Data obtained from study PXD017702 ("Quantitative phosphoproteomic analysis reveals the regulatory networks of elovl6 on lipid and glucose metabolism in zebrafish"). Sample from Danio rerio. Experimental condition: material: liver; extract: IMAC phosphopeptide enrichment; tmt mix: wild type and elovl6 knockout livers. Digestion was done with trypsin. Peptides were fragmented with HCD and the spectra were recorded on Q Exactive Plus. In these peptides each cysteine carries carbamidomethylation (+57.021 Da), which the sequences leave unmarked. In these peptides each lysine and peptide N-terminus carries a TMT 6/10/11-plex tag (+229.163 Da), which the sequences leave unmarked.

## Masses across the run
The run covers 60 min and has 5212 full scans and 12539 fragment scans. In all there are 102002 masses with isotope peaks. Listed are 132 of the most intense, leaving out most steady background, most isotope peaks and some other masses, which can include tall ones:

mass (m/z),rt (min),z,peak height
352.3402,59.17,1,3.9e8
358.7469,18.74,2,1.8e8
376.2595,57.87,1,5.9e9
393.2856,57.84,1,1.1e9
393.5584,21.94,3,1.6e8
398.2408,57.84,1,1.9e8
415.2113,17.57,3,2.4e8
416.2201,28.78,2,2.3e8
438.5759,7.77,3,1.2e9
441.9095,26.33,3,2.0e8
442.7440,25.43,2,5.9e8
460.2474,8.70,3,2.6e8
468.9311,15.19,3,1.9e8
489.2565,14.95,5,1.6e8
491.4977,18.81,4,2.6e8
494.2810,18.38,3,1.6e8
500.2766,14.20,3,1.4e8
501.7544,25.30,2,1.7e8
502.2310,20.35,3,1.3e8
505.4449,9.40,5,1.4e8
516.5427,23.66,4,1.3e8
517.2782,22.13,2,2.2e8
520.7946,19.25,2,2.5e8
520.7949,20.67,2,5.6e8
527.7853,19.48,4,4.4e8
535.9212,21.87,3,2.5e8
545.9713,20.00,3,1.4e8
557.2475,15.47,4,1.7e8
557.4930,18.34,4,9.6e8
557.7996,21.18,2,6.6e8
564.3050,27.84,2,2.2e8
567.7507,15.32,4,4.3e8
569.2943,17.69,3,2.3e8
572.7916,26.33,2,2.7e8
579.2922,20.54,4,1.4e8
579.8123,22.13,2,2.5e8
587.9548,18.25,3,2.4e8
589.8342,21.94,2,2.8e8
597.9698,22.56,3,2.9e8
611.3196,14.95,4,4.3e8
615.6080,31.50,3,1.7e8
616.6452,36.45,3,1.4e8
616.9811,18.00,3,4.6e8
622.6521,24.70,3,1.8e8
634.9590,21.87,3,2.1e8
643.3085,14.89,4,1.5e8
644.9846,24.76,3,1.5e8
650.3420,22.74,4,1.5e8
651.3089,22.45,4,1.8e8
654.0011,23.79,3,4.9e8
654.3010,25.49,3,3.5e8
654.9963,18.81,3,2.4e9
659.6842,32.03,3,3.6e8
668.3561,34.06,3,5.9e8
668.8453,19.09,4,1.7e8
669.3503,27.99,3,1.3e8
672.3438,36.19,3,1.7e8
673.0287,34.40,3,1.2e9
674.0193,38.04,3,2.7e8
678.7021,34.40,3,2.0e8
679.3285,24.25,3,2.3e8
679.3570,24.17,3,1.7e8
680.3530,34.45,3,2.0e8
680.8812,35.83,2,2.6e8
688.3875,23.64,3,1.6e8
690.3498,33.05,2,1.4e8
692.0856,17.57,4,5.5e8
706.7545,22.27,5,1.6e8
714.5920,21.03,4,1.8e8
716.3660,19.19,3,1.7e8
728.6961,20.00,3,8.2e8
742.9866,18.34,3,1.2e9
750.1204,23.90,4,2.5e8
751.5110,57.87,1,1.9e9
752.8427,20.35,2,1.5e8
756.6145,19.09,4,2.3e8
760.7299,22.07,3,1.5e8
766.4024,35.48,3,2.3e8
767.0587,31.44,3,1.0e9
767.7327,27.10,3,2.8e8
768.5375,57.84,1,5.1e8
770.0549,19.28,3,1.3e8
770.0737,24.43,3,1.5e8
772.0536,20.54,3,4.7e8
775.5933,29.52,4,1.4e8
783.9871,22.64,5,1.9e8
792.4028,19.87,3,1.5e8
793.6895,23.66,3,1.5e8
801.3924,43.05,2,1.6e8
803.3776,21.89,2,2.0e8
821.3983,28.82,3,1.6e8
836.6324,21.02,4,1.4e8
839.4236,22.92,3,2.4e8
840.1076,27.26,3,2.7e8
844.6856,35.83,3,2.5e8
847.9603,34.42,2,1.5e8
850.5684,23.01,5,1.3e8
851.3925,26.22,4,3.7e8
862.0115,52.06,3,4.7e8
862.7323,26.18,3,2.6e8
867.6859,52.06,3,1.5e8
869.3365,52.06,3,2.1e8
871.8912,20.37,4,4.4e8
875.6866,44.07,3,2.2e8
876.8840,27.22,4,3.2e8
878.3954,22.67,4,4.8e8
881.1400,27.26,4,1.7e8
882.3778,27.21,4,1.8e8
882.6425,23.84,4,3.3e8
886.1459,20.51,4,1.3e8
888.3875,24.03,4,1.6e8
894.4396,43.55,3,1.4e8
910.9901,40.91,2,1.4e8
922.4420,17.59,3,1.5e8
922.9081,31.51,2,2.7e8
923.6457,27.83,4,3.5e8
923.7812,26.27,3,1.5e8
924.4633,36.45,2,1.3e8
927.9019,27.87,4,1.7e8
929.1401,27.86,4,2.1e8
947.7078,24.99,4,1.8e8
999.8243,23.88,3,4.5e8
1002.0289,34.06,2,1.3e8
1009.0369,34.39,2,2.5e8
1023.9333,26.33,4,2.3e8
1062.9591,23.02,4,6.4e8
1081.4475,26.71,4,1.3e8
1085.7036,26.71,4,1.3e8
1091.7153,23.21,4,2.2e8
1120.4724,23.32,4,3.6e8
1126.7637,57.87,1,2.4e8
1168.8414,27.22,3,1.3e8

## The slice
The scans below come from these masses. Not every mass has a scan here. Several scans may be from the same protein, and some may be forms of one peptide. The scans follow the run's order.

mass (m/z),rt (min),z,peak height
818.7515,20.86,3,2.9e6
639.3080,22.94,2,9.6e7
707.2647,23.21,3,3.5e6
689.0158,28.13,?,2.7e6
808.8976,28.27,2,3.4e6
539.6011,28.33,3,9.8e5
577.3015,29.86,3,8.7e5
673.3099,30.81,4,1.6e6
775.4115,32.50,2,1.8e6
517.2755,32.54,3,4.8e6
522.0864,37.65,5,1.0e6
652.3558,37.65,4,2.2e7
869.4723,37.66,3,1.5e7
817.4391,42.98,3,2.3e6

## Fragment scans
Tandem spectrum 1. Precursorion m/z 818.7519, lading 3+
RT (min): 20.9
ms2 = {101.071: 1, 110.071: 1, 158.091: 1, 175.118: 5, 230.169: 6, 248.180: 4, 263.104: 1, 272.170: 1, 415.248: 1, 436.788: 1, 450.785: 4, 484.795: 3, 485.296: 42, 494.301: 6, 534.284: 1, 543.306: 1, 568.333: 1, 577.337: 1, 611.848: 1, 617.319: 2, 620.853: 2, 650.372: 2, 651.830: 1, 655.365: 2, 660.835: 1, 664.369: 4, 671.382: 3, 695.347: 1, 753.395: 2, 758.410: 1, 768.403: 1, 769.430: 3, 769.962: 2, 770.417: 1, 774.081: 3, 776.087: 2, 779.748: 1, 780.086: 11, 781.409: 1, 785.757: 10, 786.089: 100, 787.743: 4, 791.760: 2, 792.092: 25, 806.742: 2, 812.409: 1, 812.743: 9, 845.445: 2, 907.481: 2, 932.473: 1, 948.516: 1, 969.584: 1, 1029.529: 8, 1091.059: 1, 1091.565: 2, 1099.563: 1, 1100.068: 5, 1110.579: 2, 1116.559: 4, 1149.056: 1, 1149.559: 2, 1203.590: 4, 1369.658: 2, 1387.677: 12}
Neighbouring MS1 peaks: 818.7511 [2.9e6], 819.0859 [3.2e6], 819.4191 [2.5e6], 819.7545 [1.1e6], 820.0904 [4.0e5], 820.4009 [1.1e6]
Possible identities:
1. GQQKS[+79.9663]PSSSPSSSPLQSAR | 0.99
From: Uncharacterized protein cracdla isoform X1 (cracdla, A0AC58GFR4)
Fragment assignments:
786.089: precursor-H3PO4+++
485.296: b5-H3PO4++
1387.677: y14+
812.743: precursor-H2O+++
1029.529: y10+
230.169: tag ion
175.118: y1+
664.369: b9-H3PO4++
450.785: b4++
1116.559: y11+
1203.590: y12+
671.382: y6+
1091.565: b18-H3PO4++
907.481: y16-H3PO4++
617.319: b7-H2O++
845.445: y8+
620.853: b8-H3PO4++
1369.658: y14-H2O+
534.284: b5++
577.337: b7-H3PO4++
543.306: b3+
415.248: b2+
758.410: y7+
969.584: b5-H3PO4+
101.071: imm Q
660.835: b8-H2O++
932.473: y9+
158.091: y1-NH3+
948.516: b15-H3PO4++

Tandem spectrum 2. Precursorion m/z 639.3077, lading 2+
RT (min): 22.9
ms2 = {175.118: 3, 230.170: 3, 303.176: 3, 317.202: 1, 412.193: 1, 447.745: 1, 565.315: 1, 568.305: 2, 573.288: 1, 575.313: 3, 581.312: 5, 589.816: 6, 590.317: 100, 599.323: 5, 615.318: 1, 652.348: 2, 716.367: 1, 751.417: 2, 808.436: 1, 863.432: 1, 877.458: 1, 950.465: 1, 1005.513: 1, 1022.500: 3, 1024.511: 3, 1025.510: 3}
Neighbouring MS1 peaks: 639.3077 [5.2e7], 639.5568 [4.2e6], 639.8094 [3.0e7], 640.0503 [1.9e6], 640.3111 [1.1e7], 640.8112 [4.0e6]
Possible identities:
1. SFTSVGS[+79.9663]QR | 0.99
From: Coxsackievirus and adenovirus receptor homolog (cxadr, Q90Y50)
Fragment assignments:
590.317: precursor-H3PO4++
175.118: y1+
230.170: tag ion
303.176: y2+
751.417: b5+
652.348: b4+
877.458: b7-H3PO4+
863.432: y8-H3PO4+
565.315: b3+
615.318: y6-H3PO4+
317.202: b1+
1005.513: b8-H3PO4+
716.367: y7-H3PO4+
808.436: b6+

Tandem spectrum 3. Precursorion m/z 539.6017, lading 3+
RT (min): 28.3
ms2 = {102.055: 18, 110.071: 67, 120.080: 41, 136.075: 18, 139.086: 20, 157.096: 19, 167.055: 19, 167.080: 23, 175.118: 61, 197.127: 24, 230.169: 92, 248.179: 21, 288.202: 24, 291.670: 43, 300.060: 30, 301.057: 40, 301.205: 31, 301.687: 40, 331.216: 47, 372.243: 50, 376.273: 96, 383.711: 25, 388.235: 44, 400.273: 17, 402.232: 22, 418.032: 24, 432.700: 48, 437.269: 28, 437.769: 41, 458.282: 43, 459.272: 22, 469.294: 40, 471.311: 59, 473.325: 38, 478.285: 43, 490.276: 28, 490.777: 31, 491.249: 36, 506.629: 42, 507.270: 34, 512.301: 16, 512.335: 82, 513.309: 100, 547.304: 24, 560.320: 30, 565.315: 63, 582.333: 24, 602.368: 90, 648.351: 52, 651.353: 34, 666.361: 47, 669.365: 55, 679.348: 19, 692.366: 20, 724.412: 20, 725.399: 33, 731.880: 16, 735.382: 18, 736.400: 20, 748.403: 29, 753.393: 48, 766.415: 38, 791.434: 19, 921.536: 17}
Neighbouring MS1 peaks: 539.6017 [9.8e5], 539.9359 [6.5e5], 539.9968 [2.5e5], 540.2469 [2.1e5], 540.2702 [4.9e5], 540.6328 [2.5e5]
Possible identities:
1. TFSTSPSS[+79.9663]PQIR | 0.98
From: Protein Jade-1 (jade1, Q803A0)
Fragment assignments:
513.309: y4+
230.169: tag ion
565.315: b3+
175.118: y1+
669.365: y6-H3PO4+
648.351: b4-H2O+
432.700: y7++
753.393: b5+
666.361: b4+
331.216: b1+
291.670: y5-H3PO4++
478.285: b2+
120.080: imm F
766.415: y7-H3PO4+
725.399: a5+
383.711: y7-H3PO4++
582.333: y5-H3PO4+
547.304: b3-H2O+
288.202: y2+
735.382: b5-H2O+

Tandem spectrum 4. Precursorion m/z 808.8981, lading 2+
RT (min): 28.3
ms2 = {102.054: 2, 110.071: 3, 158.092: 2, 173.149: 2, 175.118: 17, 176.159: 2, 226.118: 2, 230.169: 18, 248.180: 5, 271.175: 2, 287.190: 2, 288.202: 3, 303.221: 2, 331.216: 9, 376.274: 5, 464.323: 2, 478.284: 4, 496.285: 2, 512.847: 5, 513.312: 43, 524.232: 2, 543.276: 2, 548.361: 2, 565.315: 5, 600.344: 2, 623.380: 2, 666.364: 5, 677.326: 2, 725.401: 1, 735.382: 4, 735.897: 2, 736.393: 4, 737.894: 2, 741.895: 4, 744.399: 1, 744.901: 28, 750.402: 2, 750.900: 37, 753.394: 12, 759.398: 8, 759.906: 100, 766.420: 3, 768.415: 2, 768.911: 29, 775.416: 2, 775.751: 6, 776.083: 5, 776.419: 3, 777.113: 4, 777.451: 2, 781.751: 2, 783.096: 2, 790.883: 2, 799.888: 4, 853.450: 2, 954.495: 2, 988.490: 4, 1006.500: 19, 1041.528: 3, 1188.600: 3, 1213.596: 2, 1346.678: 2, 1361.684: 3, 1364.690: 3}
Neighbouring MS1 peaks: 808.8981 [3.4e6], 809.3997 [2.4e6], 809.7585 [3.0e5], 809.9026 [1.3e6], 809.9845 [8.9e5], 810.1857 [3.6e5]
The same neutral mass as scan 3, at another charge and at about the same time. A modification may sit on another residue here, which would move the fragments between the two sites. Recurring here: that scan's b1+, b2+, b3+, b4+, b5+, y1+, y2+ and y4+.
Possible identities:
1. TFSTSPS[+79.9663]SPQIR | 0.55
2. TFSTSPSS[+79.9663]PQIR | 0.40
Localization is not certain.
From: Protein Jade-1 (jade1, Q803A0)
Fragment assignments for the leading candidate:
759.906: precursor-H3PO4++
513.312: y4+
1006.500: b8-H3PO4+
230.169: tag ion
175.118: y1+
753.394: b5+
331.216: b1+
666.364: b4+
565.315: b3+
478.284: b2+
799.888: precursor-H2O++
735.382: b5-H2O+
288.202: y2+
1041.528: y10-H3PO4+
766.420: y7-H3PO4+
1188.600: y11-H3PO4+
303.221: a1+
226.118: int PQ
496.285: y4-NH3+
600.344: y5+
954.495: y9-H3PO4+
271.175: y2-NH3+
158.092: y1-NH3+
853.450: y8-H3PO4+
725.401: a5+

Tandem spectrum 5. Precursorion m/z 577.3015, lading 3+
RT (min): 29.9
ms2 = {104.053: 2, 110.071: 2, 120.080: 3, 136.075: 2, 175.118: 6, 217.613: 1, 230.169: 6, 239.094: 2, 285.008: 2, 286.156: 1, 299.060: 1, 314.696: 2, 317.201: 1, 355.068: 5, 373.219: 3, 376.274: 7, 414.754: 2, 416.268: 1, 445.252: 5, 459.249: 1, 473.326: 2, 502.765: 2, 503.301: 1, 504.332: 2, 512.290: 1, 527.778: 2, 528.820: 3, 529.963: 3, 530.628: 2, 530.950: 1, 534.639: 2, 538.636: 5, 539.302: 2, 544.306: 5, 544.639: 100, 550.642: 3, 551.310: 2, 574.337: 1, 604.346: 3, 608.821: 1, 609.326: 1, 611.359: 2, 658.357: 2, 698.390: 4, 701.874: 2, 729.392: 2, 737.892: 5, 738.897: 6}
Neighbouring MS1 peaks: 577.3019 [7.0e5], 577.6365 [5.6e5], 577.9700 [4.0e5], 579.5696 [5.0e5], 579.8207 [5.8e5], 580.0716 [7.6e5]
Possible identities:
1. SVSTMS[+79.9663]LSVRPTR | 0.95
From: Rho family-interacting cell polarization regulator 1 isoform X1 (ripor1, A0A8M9PM75)
Fragment assignments:
544.639: precursor-H3PO4+++
175.118: y1+
230.169: tag ion
698.390: y6-NH3+
373.219: y3+
604.346: b4+
414.754: y7++
729.392: b12-H3PO4++
314.696: y5++
658.357: y12-H3PO4++
611.359: y5-NH3+
104.053: imm M
609.326: y11-H3PO4++ M+1
512.290: y4-NH3+
416.268: b2+
317.201: b1+
503.301: b3+
608.821: y11-H3PO4++

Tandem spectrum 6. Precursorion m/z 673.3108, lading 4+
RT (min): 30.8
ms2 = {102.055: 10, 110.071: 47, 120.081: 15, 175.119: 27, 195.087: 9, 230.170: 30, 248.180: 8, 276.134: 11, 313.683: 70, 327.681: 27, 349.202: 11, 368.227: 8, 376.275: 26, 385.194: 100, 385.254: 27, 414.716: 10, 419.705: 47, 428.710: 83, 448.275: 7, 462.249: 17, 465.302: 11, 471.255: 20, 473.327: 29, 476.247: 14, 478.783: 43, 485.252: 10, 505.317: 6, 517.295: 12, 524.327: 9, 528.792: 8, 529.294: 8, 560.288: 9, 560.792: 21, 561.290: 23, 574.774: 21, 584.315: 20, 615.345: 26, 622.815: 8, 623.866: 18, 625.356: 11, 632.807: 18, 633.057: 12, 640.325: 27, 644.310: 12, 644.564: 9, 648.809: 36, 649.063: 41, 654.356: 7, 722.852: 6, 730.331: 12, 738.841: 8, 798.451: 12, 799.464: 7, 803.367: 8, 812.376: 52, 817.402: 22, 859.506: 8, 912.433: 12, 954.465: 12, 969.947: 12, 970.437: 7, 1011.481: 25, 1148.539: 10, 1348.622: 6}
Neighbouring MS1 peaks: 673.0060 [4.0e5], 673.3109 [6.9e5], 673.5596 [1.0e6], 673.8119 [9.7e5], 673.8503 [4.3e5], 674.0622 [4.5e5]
Possible identities:
1. AFS[+79.9663]HDSIFQAEHGHSDTEPLR | 0.99
From: Uncharacterized protein cracdla isoform X1 (cracdla, A0AC58GFR4)
Fragment assignments:
385.194: b5-H3PO4++
428.710: b6-H3PO4++
812.376: y14++
110.071: imm H
649.063: precursor-H3PO4++++ M+1
648.809: precursor-H3PO4++++
230.170: tag ion
175.119: y1+
385.254: y3+
327.681: b4-H3PO4++
615.345: y5+
1011.481: y9+
817.402: y7+
574.774: y10++
120.081: imm F
476.247: int SIFQ
517.295: b3-H3PO4+
912.433: y16++
730.331: y13-NH3++
954.465: y8+
969.947: y17++
276.134: int FQ
102.055: imm E
1148.539: y10+
485.252: b7-H3PO4++
195.087: int HG
803.367: y14-H2O++
622.815: b9-H3PO4++
738.841: y13++
368.227: y3-NH3+
448.275: b2+
654.356: b4-H3PO4+
722.852: b11-H3PO4++
1348.622: y12+

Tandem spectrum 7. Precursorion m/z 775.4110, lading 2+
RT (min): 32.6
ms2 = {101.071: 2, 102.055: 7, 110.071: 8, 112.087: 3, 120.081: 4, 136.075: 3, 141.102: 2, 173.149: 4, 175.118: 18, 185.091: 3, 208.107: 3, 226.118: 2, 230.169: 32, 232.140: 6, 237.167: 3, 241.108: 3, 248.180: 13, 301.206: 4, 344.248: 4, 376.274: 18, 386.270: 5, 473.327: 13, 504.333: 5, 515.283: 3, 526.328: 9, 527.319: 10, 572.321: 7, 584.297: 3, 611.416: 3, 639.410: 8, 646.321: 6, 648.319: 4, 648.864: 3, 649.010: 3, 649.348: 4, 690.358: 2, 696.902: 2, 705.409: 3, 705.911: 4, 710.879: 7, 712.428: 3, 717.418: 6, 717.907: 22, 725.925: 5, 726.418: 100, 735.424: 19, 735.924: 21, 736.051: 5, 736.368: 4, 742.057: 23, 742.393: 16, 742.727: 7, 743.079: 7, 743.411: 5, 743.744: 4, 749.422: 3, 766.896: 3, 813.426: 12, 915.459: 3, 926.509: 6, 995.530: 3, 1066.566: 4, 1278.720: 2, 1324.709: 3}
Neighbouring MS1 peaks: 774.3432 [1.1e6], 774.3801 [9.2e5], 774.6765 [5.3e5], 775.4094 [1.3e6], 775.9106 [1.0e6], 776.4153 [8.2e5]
Possible identities:
1. RAS[+79.9663]LPPMALER | 0.99
From: Insulin receptor substrate 1-B isoform X1 (si:ch73-335l21.1, A0A8M9QHL3)
Fragment assignments:
726.418: precursor-H3PO4++
230.169: tag ion
175.118: y1+
813.426: y7+
526.328: b3-H3PO4+
639.410: b4-H3PO4+
102.055: imm E
926.509: y8+
386.270: b1+
1066.566: y10-H3PO4+
995.530: y9-H3PO4+
112.087: imm R-NH3
766.896: precursor-NH3++

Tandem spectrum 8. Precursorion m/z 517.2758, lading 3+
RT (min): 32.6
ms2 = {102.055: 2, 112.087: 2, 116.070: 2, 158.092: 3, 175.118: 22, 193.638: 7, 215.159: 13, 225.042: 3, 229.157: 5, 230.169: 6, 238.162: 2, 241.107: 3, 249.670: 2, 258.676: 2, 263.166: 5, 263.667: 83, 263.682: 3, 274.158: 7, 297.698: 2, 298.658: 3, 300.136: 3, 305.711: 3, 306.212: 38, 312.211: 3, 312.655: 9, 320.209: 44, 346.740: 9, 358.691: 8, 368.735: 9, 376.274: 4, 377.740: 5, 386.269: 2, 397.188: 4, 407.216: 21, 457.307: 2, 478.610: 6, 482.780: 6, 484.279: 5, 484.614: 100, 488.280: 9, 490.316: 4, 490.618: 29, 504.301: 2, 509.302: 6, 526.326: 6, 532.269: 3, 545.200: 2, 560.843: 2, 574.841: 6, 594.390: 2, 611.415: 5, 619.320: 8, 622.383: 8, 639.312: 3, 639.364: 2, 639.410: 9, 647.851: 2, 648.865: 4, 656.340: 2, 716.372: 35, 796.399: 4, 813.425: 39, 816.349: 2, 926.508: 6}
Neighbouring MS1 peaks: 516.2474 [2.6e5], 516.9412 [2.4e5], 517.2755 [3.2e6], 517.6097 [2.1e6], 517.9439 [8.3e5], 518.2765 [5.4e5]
Same neutral mass as scan 7, at another charge and at about the same time. Shared peaks include that scan's b1+, y1+, y7+ and y8+.
Possible identities:
1. RAS[+79.9663]LPPMALER | 0.99
From: Insulin receptor substrate 1-B isoform X1 (si:ch73-335l21.1, A0A8M9QHL3)
Fragment assignments:
484.614: precursor-H3PO4+++
263.667: b3-H3PO4++
320.209: b4-H3PO4++
813.425: y7+
716.372: y6+
175.118: y1+
407.216: y7++
639.410: b4-H3PO4+
488.280: y4+
368.735: b5-H3PO4++
312.655: b3++
619.320: y5+
358.691: y6++
193.638: b1++
526.326: b3-H3PO4+
482.780: b7-H3PO4++
926.508: y8+
230.169: tag ion
574.841: b9-H3PO4++
229.157: b2++
796.399: y7-NH3+
397.188: int PPMA
158.092: y1-NH3+
300.136: int PMA
639.312: int PPMALE
457.307: b2+
639.364: b10-H3PO4++
112.087: imm R-NH3
102.055: imm E
386.269: b1+

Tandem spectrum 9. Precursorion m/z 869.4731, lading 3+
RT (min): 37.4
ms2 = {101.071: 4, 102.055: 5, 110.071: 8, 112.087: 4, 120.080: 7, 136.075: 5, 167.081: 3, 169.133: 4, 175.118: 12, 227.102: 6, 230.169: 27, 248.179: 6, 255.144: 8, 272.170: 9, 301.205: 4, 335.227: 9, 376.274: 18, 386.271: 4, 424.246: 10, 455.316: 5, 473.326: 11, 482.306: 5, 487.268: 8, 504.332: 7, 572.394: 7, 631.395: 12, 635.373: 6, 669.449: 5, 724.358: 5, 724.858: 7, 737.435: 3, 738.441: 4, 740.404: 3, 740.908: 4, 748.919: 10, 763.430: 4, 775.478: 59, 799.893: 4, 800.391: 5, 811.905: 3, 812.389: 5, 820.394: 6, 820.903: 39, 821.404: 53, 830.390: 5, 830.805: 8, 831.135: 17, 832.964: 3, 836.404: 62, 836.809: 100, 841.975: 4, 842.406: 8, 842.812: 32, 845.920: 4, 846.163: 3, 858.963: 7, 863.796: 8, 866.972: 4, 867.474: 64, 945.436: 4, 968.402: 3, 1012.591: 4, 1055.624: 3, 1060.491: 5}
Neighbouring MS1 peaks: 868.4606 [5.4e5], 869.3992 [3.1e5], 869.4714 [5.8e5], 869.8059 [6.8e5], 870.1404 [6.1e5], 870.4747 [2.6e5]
Possible identities:
1. RLEVEQENLRPAS[+79.9663]PPVPLPR | 0.90
From: Myosin-IIIb isoform X1 (LOC556989, A0A8N7T6I8)
Fragment assignments:
836.809: precursor-H3PO4+++
867.474: b13-H3PO4++
775.478: y7+
230.169: tag ion
175.118: y1+
748.919: b10++
272.170: y2+
255.144: y2-NH3+
863.796: precursor-NH3+++
482.306: y4+
102.055: imm E
112.087: imm R-NH3
386.271: b1+
1012.591: y10-H3PO4+
101.071: imm Q
740.908: b10-NH3++ M+1
740.404: b10-NH3++
832.964: b12++

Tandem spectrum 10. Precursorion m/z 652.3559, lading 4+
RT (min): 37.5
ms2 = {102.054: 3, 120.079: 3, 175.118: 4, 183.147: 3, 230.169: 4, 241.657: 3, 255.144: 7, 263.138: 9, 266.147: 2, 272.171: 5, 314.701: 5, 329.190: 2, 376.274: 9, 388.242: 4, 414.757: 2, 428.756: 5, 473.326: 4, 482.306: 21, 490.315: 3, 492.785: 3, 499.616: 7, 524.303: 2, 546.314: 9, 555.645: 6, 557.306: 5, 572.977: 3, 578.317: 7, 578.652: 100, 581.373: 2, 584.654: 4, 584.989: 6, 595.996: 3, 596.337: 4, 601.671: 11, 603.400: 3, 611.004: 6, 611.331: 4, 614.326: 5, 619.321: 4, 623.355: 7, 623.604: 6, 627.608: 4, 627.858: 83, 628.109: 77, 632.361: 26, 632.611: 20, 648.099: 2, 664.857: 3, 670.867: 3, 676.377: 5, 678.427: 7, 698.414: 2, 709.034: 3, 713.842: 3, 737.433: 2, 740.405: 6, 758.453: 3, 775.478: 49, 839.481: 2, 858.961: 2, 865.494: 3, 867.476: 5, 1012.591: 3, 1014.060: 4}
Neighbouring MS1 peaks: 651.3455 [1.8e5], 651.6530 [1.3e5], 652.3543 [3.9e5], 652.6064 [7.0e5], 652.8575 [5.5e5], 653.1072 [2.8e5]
The same neutral mass as scan 9, in a different charge state and at about the same time. Shared peaks include scan 9's y1+, y2+, y4+ and y7+.
Possible identities:
1. RLEVEQENLRPAS[+79.9663]PPVPLPR | 0.99
From: Myosin-IIIb isoform X1 (LOC556989, A0A8N7T6I8)
Fragment assignments:
627.858: precursor-H3PO4++++
628.109: precursor-H3PO4++++ M+1
775.478: y7+
482.306: y4+
499.616: b10+++
255.144: y2-NH3+
678.427: y6+
555.645: b12+++
740.405: b10-NH3++
614.326: b8++
428.756: b5++
272.171: y2+
314.701: b3++
867.476: b13-H3PO4++
557.306: b7++
175.118: y1+
1014.060: b16-H3PO4++
230.169: tag ion
388.242: y7++
709.034: b16+++
492.785: b6++
241.657: y4++
102.054: imm E
1012.591: y10-H3PO4+
670.867: b9++
758.453: y7-NH3+
698.414: y13-H3PO4++
581.373: y5+
648.099: precursor-NH3++++
839.481: b5-NH3+

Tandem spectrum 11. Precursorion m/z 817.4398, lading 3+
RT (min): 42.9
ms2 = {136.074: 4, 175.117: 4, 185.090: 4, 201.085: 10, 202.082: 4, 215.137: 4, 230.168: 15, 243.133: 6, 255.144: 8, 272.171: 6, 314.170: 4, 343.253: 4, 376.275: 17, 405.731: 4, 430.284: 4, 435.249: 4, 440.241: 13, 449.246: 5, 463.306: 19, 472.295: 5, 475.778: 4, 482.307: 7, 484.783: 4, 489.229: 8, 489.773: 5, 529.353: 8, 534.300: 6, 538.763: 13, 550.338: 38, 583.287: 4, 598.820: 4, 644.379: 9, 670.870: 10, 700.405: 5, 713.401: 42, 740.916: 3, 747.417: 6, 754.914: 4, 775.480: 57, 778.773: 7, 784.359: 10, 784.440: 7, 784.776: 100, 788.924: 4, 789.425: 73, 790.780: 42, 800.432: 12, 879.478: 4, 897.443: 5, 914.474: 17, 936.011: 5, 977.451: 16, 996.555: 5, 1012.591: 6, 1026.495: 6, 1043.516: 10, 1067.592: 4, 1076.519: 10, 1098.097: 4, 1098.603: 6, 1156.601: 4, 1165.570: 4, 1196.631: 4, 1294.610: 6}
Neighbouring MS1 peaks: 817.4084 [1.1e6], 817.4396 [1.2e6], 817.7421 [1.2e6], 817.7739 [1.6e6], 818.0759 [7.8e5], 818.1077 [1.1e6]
Against scan 10, the neutral mass is about 156.10 Da lighter. The peaks in common include scan 10's y1+, y2+, y4+ and y7+.
Possible identities:
1. LEVEQENLRPAS[+79.9663]PPVPLPR | 0.99
From: Myosin-IIIb isoform X1 (LOC556989, A0A8N7T6I8)
Fragment assignments:
784.776: precursor-H3PO4+++
789.425: b12-H3PO4++
775.480: y7+
230.168: tag ion
670.870: b9++
255.144: y2-NH3+
482.307: y4+
272.171: y2+
1012.591: y10-H3PO4+
472.295: b2+
700.405: b4+
936.011: b15-H3PO4++
175.117: y1+
343.253: b1+
754.914: b11++

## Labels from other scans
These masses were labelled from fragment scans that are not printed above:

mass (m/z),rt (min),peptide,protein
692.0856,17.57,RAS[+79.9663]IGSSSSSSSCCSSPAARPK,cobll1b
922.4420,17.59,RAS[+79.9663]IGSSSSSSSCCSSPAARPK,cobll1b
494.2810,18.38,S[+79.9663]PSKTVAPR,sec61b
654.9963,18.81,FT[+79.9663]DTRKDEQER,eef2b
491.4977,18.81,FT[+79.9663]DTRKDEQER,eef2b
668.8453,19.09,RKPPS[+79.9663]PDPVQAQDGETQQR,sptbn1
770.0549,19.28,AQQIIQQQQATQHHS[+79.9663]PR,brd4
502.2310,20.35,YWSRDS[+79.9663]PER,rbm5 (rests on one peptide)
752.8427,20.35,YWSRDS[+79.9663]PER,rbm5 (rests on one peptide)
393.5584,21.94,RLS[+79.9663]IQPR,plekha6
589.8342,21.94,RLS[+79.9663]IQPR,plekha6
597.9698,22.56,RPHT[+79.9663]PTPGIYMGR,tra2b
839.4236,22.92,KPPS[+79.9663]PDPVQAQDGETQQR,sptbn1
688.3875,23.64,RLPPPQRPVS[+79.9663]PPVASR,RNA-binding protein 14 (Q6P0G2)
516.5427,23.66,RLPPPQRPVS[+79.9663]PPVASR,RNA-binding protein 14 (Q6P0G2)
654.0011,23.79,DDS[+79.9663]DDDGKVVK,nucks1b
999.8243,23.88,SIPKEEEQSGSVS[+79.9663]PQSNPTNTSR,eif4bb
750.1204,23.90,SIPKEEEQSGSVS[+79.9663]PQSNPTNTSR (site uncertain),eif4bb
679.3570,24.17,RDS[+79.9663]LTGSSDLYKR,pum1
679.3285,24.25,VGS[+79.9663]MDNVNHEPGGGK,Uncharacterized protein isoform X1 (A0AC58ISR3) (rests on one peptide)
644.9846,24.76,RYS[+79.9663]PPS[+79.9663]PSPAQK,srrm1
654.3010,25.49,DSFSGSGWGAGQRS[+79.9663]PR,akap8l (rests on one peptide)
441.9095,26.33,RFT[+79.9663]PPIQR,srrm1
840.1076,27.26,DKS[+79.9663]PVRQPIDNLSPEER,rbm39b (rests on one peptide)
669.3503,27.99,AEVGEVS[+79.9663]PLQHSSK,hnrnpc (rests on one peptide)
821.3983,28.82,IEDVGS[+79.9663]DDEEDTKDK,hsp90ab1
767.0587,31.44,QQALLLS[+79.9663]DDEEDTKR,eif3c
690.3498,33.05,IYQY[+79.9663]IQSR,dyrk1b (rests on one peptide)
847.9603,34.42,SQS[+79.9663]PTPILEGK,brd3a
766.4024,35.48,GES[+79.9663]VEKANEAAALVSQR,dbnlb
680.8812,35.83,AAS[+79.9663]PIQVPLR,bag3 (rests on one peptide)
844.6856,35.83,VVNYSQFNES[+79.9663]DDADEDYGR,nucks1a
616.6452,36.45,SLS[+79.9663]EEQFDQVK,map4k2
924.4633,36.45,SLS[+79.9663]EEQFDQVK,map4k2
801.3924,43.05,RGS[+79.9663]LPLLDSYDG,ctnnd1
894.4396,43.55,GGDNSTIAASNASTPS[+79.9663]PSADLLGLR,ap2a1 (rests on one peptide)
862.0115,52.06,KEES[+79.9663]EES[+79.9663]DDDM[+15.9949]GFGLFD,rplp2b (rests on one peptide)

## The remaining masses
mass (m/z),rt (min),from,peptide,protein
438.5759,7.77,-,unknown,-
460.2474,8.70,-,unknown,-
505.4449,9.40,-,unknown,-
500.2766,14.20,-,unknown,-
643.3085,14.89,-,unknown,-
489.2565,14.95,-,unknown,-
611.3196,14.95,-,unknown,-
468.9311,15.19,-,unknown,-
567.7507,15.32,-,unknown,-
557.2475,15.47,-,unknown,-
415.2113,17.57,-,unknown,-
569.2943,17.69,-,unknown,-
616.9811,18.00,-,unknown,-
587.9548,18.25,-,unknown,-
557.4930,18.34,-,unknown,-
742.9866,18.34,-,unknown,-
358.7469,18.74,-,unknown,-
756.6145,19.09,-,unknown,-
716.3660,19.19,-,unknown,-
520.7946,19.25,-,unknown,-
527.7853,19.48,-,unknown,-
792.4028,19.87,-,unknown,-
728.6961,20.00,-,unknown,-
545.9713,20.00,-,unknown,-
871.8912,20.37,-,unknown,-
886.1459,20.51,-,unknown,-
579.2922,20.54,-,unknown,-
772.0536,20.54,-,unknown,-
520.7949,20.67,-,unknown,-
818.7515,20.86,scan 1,GQQKS[+79.9663]PSSSPSSSPLQSAR,cracdla
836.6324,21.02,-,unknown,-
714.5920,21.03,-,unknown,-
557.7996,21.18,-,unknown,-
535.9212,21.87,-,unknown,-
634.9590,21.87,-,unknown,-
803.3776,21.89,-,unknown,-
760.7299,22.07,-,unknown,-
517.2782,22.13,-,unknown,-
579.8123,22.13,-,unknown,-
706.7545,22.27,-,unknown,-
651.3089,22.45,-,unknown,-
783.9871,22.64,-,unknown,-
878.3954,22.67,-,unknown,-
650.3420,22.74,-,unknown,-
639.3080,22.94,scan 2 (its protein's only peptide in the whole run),SFTSVGS[+79.9663]QR,cxadr (rests on one peptide)
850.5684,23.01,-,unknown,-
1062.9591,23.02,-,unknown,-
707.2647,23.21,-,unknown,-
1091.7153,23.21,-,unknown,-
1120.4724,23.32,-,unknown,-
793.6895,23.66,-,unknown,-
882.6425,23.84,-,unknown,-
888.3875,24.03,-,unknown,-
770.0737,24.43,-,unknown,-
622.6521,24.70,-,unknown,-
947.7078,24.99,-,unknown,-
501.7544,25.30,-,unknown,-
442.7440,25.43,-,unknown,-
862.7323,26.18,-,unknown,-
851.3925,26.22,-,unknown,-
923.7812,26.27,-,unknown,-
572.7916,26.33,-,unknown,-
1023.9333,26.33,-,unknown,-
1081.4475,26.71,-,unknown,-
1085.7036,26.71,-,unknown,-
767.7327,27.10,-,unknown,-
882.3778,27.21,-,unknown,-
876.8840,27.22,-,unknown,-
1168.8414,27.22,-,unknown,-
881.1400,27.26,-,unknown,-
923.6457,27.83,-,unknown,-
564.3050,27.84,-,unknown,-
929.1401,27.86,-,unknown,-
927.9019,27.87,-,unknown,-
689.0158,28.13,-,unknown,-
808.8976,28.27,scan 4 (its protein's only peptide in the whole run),TFSTSPS[+79.9663]SPQIR (site uncertain),jade1 (rests on one peptide)
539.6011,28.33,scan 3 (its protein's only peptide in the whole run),TFSTSPSS[+79.9663]PQIR,jade1 (rests on one peptide)
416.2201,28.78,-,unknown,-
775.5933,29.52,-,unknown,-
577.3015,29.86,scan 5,SVSTMS[+79.9663]LSVRPTR,ripor1
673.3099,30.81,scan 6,AFS[+79.9663]HDSIFQAEHGHSDTEPLR,cracdla
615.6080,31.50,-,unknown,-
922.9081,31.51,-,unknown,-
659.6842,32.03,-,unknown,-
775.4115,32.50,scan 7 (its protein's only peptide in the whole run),RAS[+79.9663]LPPMALER,si:ch73-335l21.1 (rests on one peptide)
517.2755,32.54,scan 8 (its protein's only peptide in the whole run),RAS[+79.9663]LPPMALER,si:ch73-335l21.1 (rests on one peptide)
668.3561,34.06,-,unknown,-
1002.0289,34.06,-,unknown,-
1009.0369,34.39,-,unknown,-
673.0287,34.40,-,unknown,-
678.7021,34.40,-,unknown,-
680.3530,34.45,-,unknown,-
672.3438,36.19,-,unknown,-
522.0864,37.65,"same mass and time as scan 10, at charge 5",RLEVEQENLRPAS[+79.9663]PPVPLPR,Myosin-IIIb isoform X1 (A0A8N7T6I8)
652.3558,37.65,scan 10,RLEVEQENLRPAS[+79.9663]PPVPLPR,Myosin-IIIb isoform X1 (A0A8N7T6I8)
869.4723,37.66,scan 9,RLEVEQENLRPAS[+79.9663]PPVPLPR,Myosin-IIIb isoform X1 (A0A8N7T6I8)
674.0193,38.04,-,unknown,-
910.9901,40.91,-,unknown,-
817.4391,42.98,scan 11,LEVEQENLRPAS[+79.9663]PPVPLPR,Myosin-IIIb isoform X1 (A0A8N7T6I8)
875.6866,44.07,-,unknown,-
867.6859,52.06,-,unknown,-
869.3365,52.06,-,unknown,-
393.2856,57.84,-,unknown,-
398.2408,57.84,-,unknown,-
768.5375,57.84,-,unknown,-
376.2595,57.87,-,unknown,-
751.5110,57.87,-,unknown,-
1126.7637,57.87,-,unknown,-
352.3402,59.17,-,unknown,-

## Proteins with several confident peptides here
- Scans 1 and 6: 2 peptides of Uncharacterized protein cracdla isoform X1 (cracdla, A0AC58GFR4). These scans cover residues 73-93 and 1106-1124 of its 1148 residues.
- Scans 9, 10 and 11: 2 peptides of Myosin-IIIb isoform X1 (LOC556989, A0A8N7T6I8). These scans cover residues 790-809 of its 1124 residues.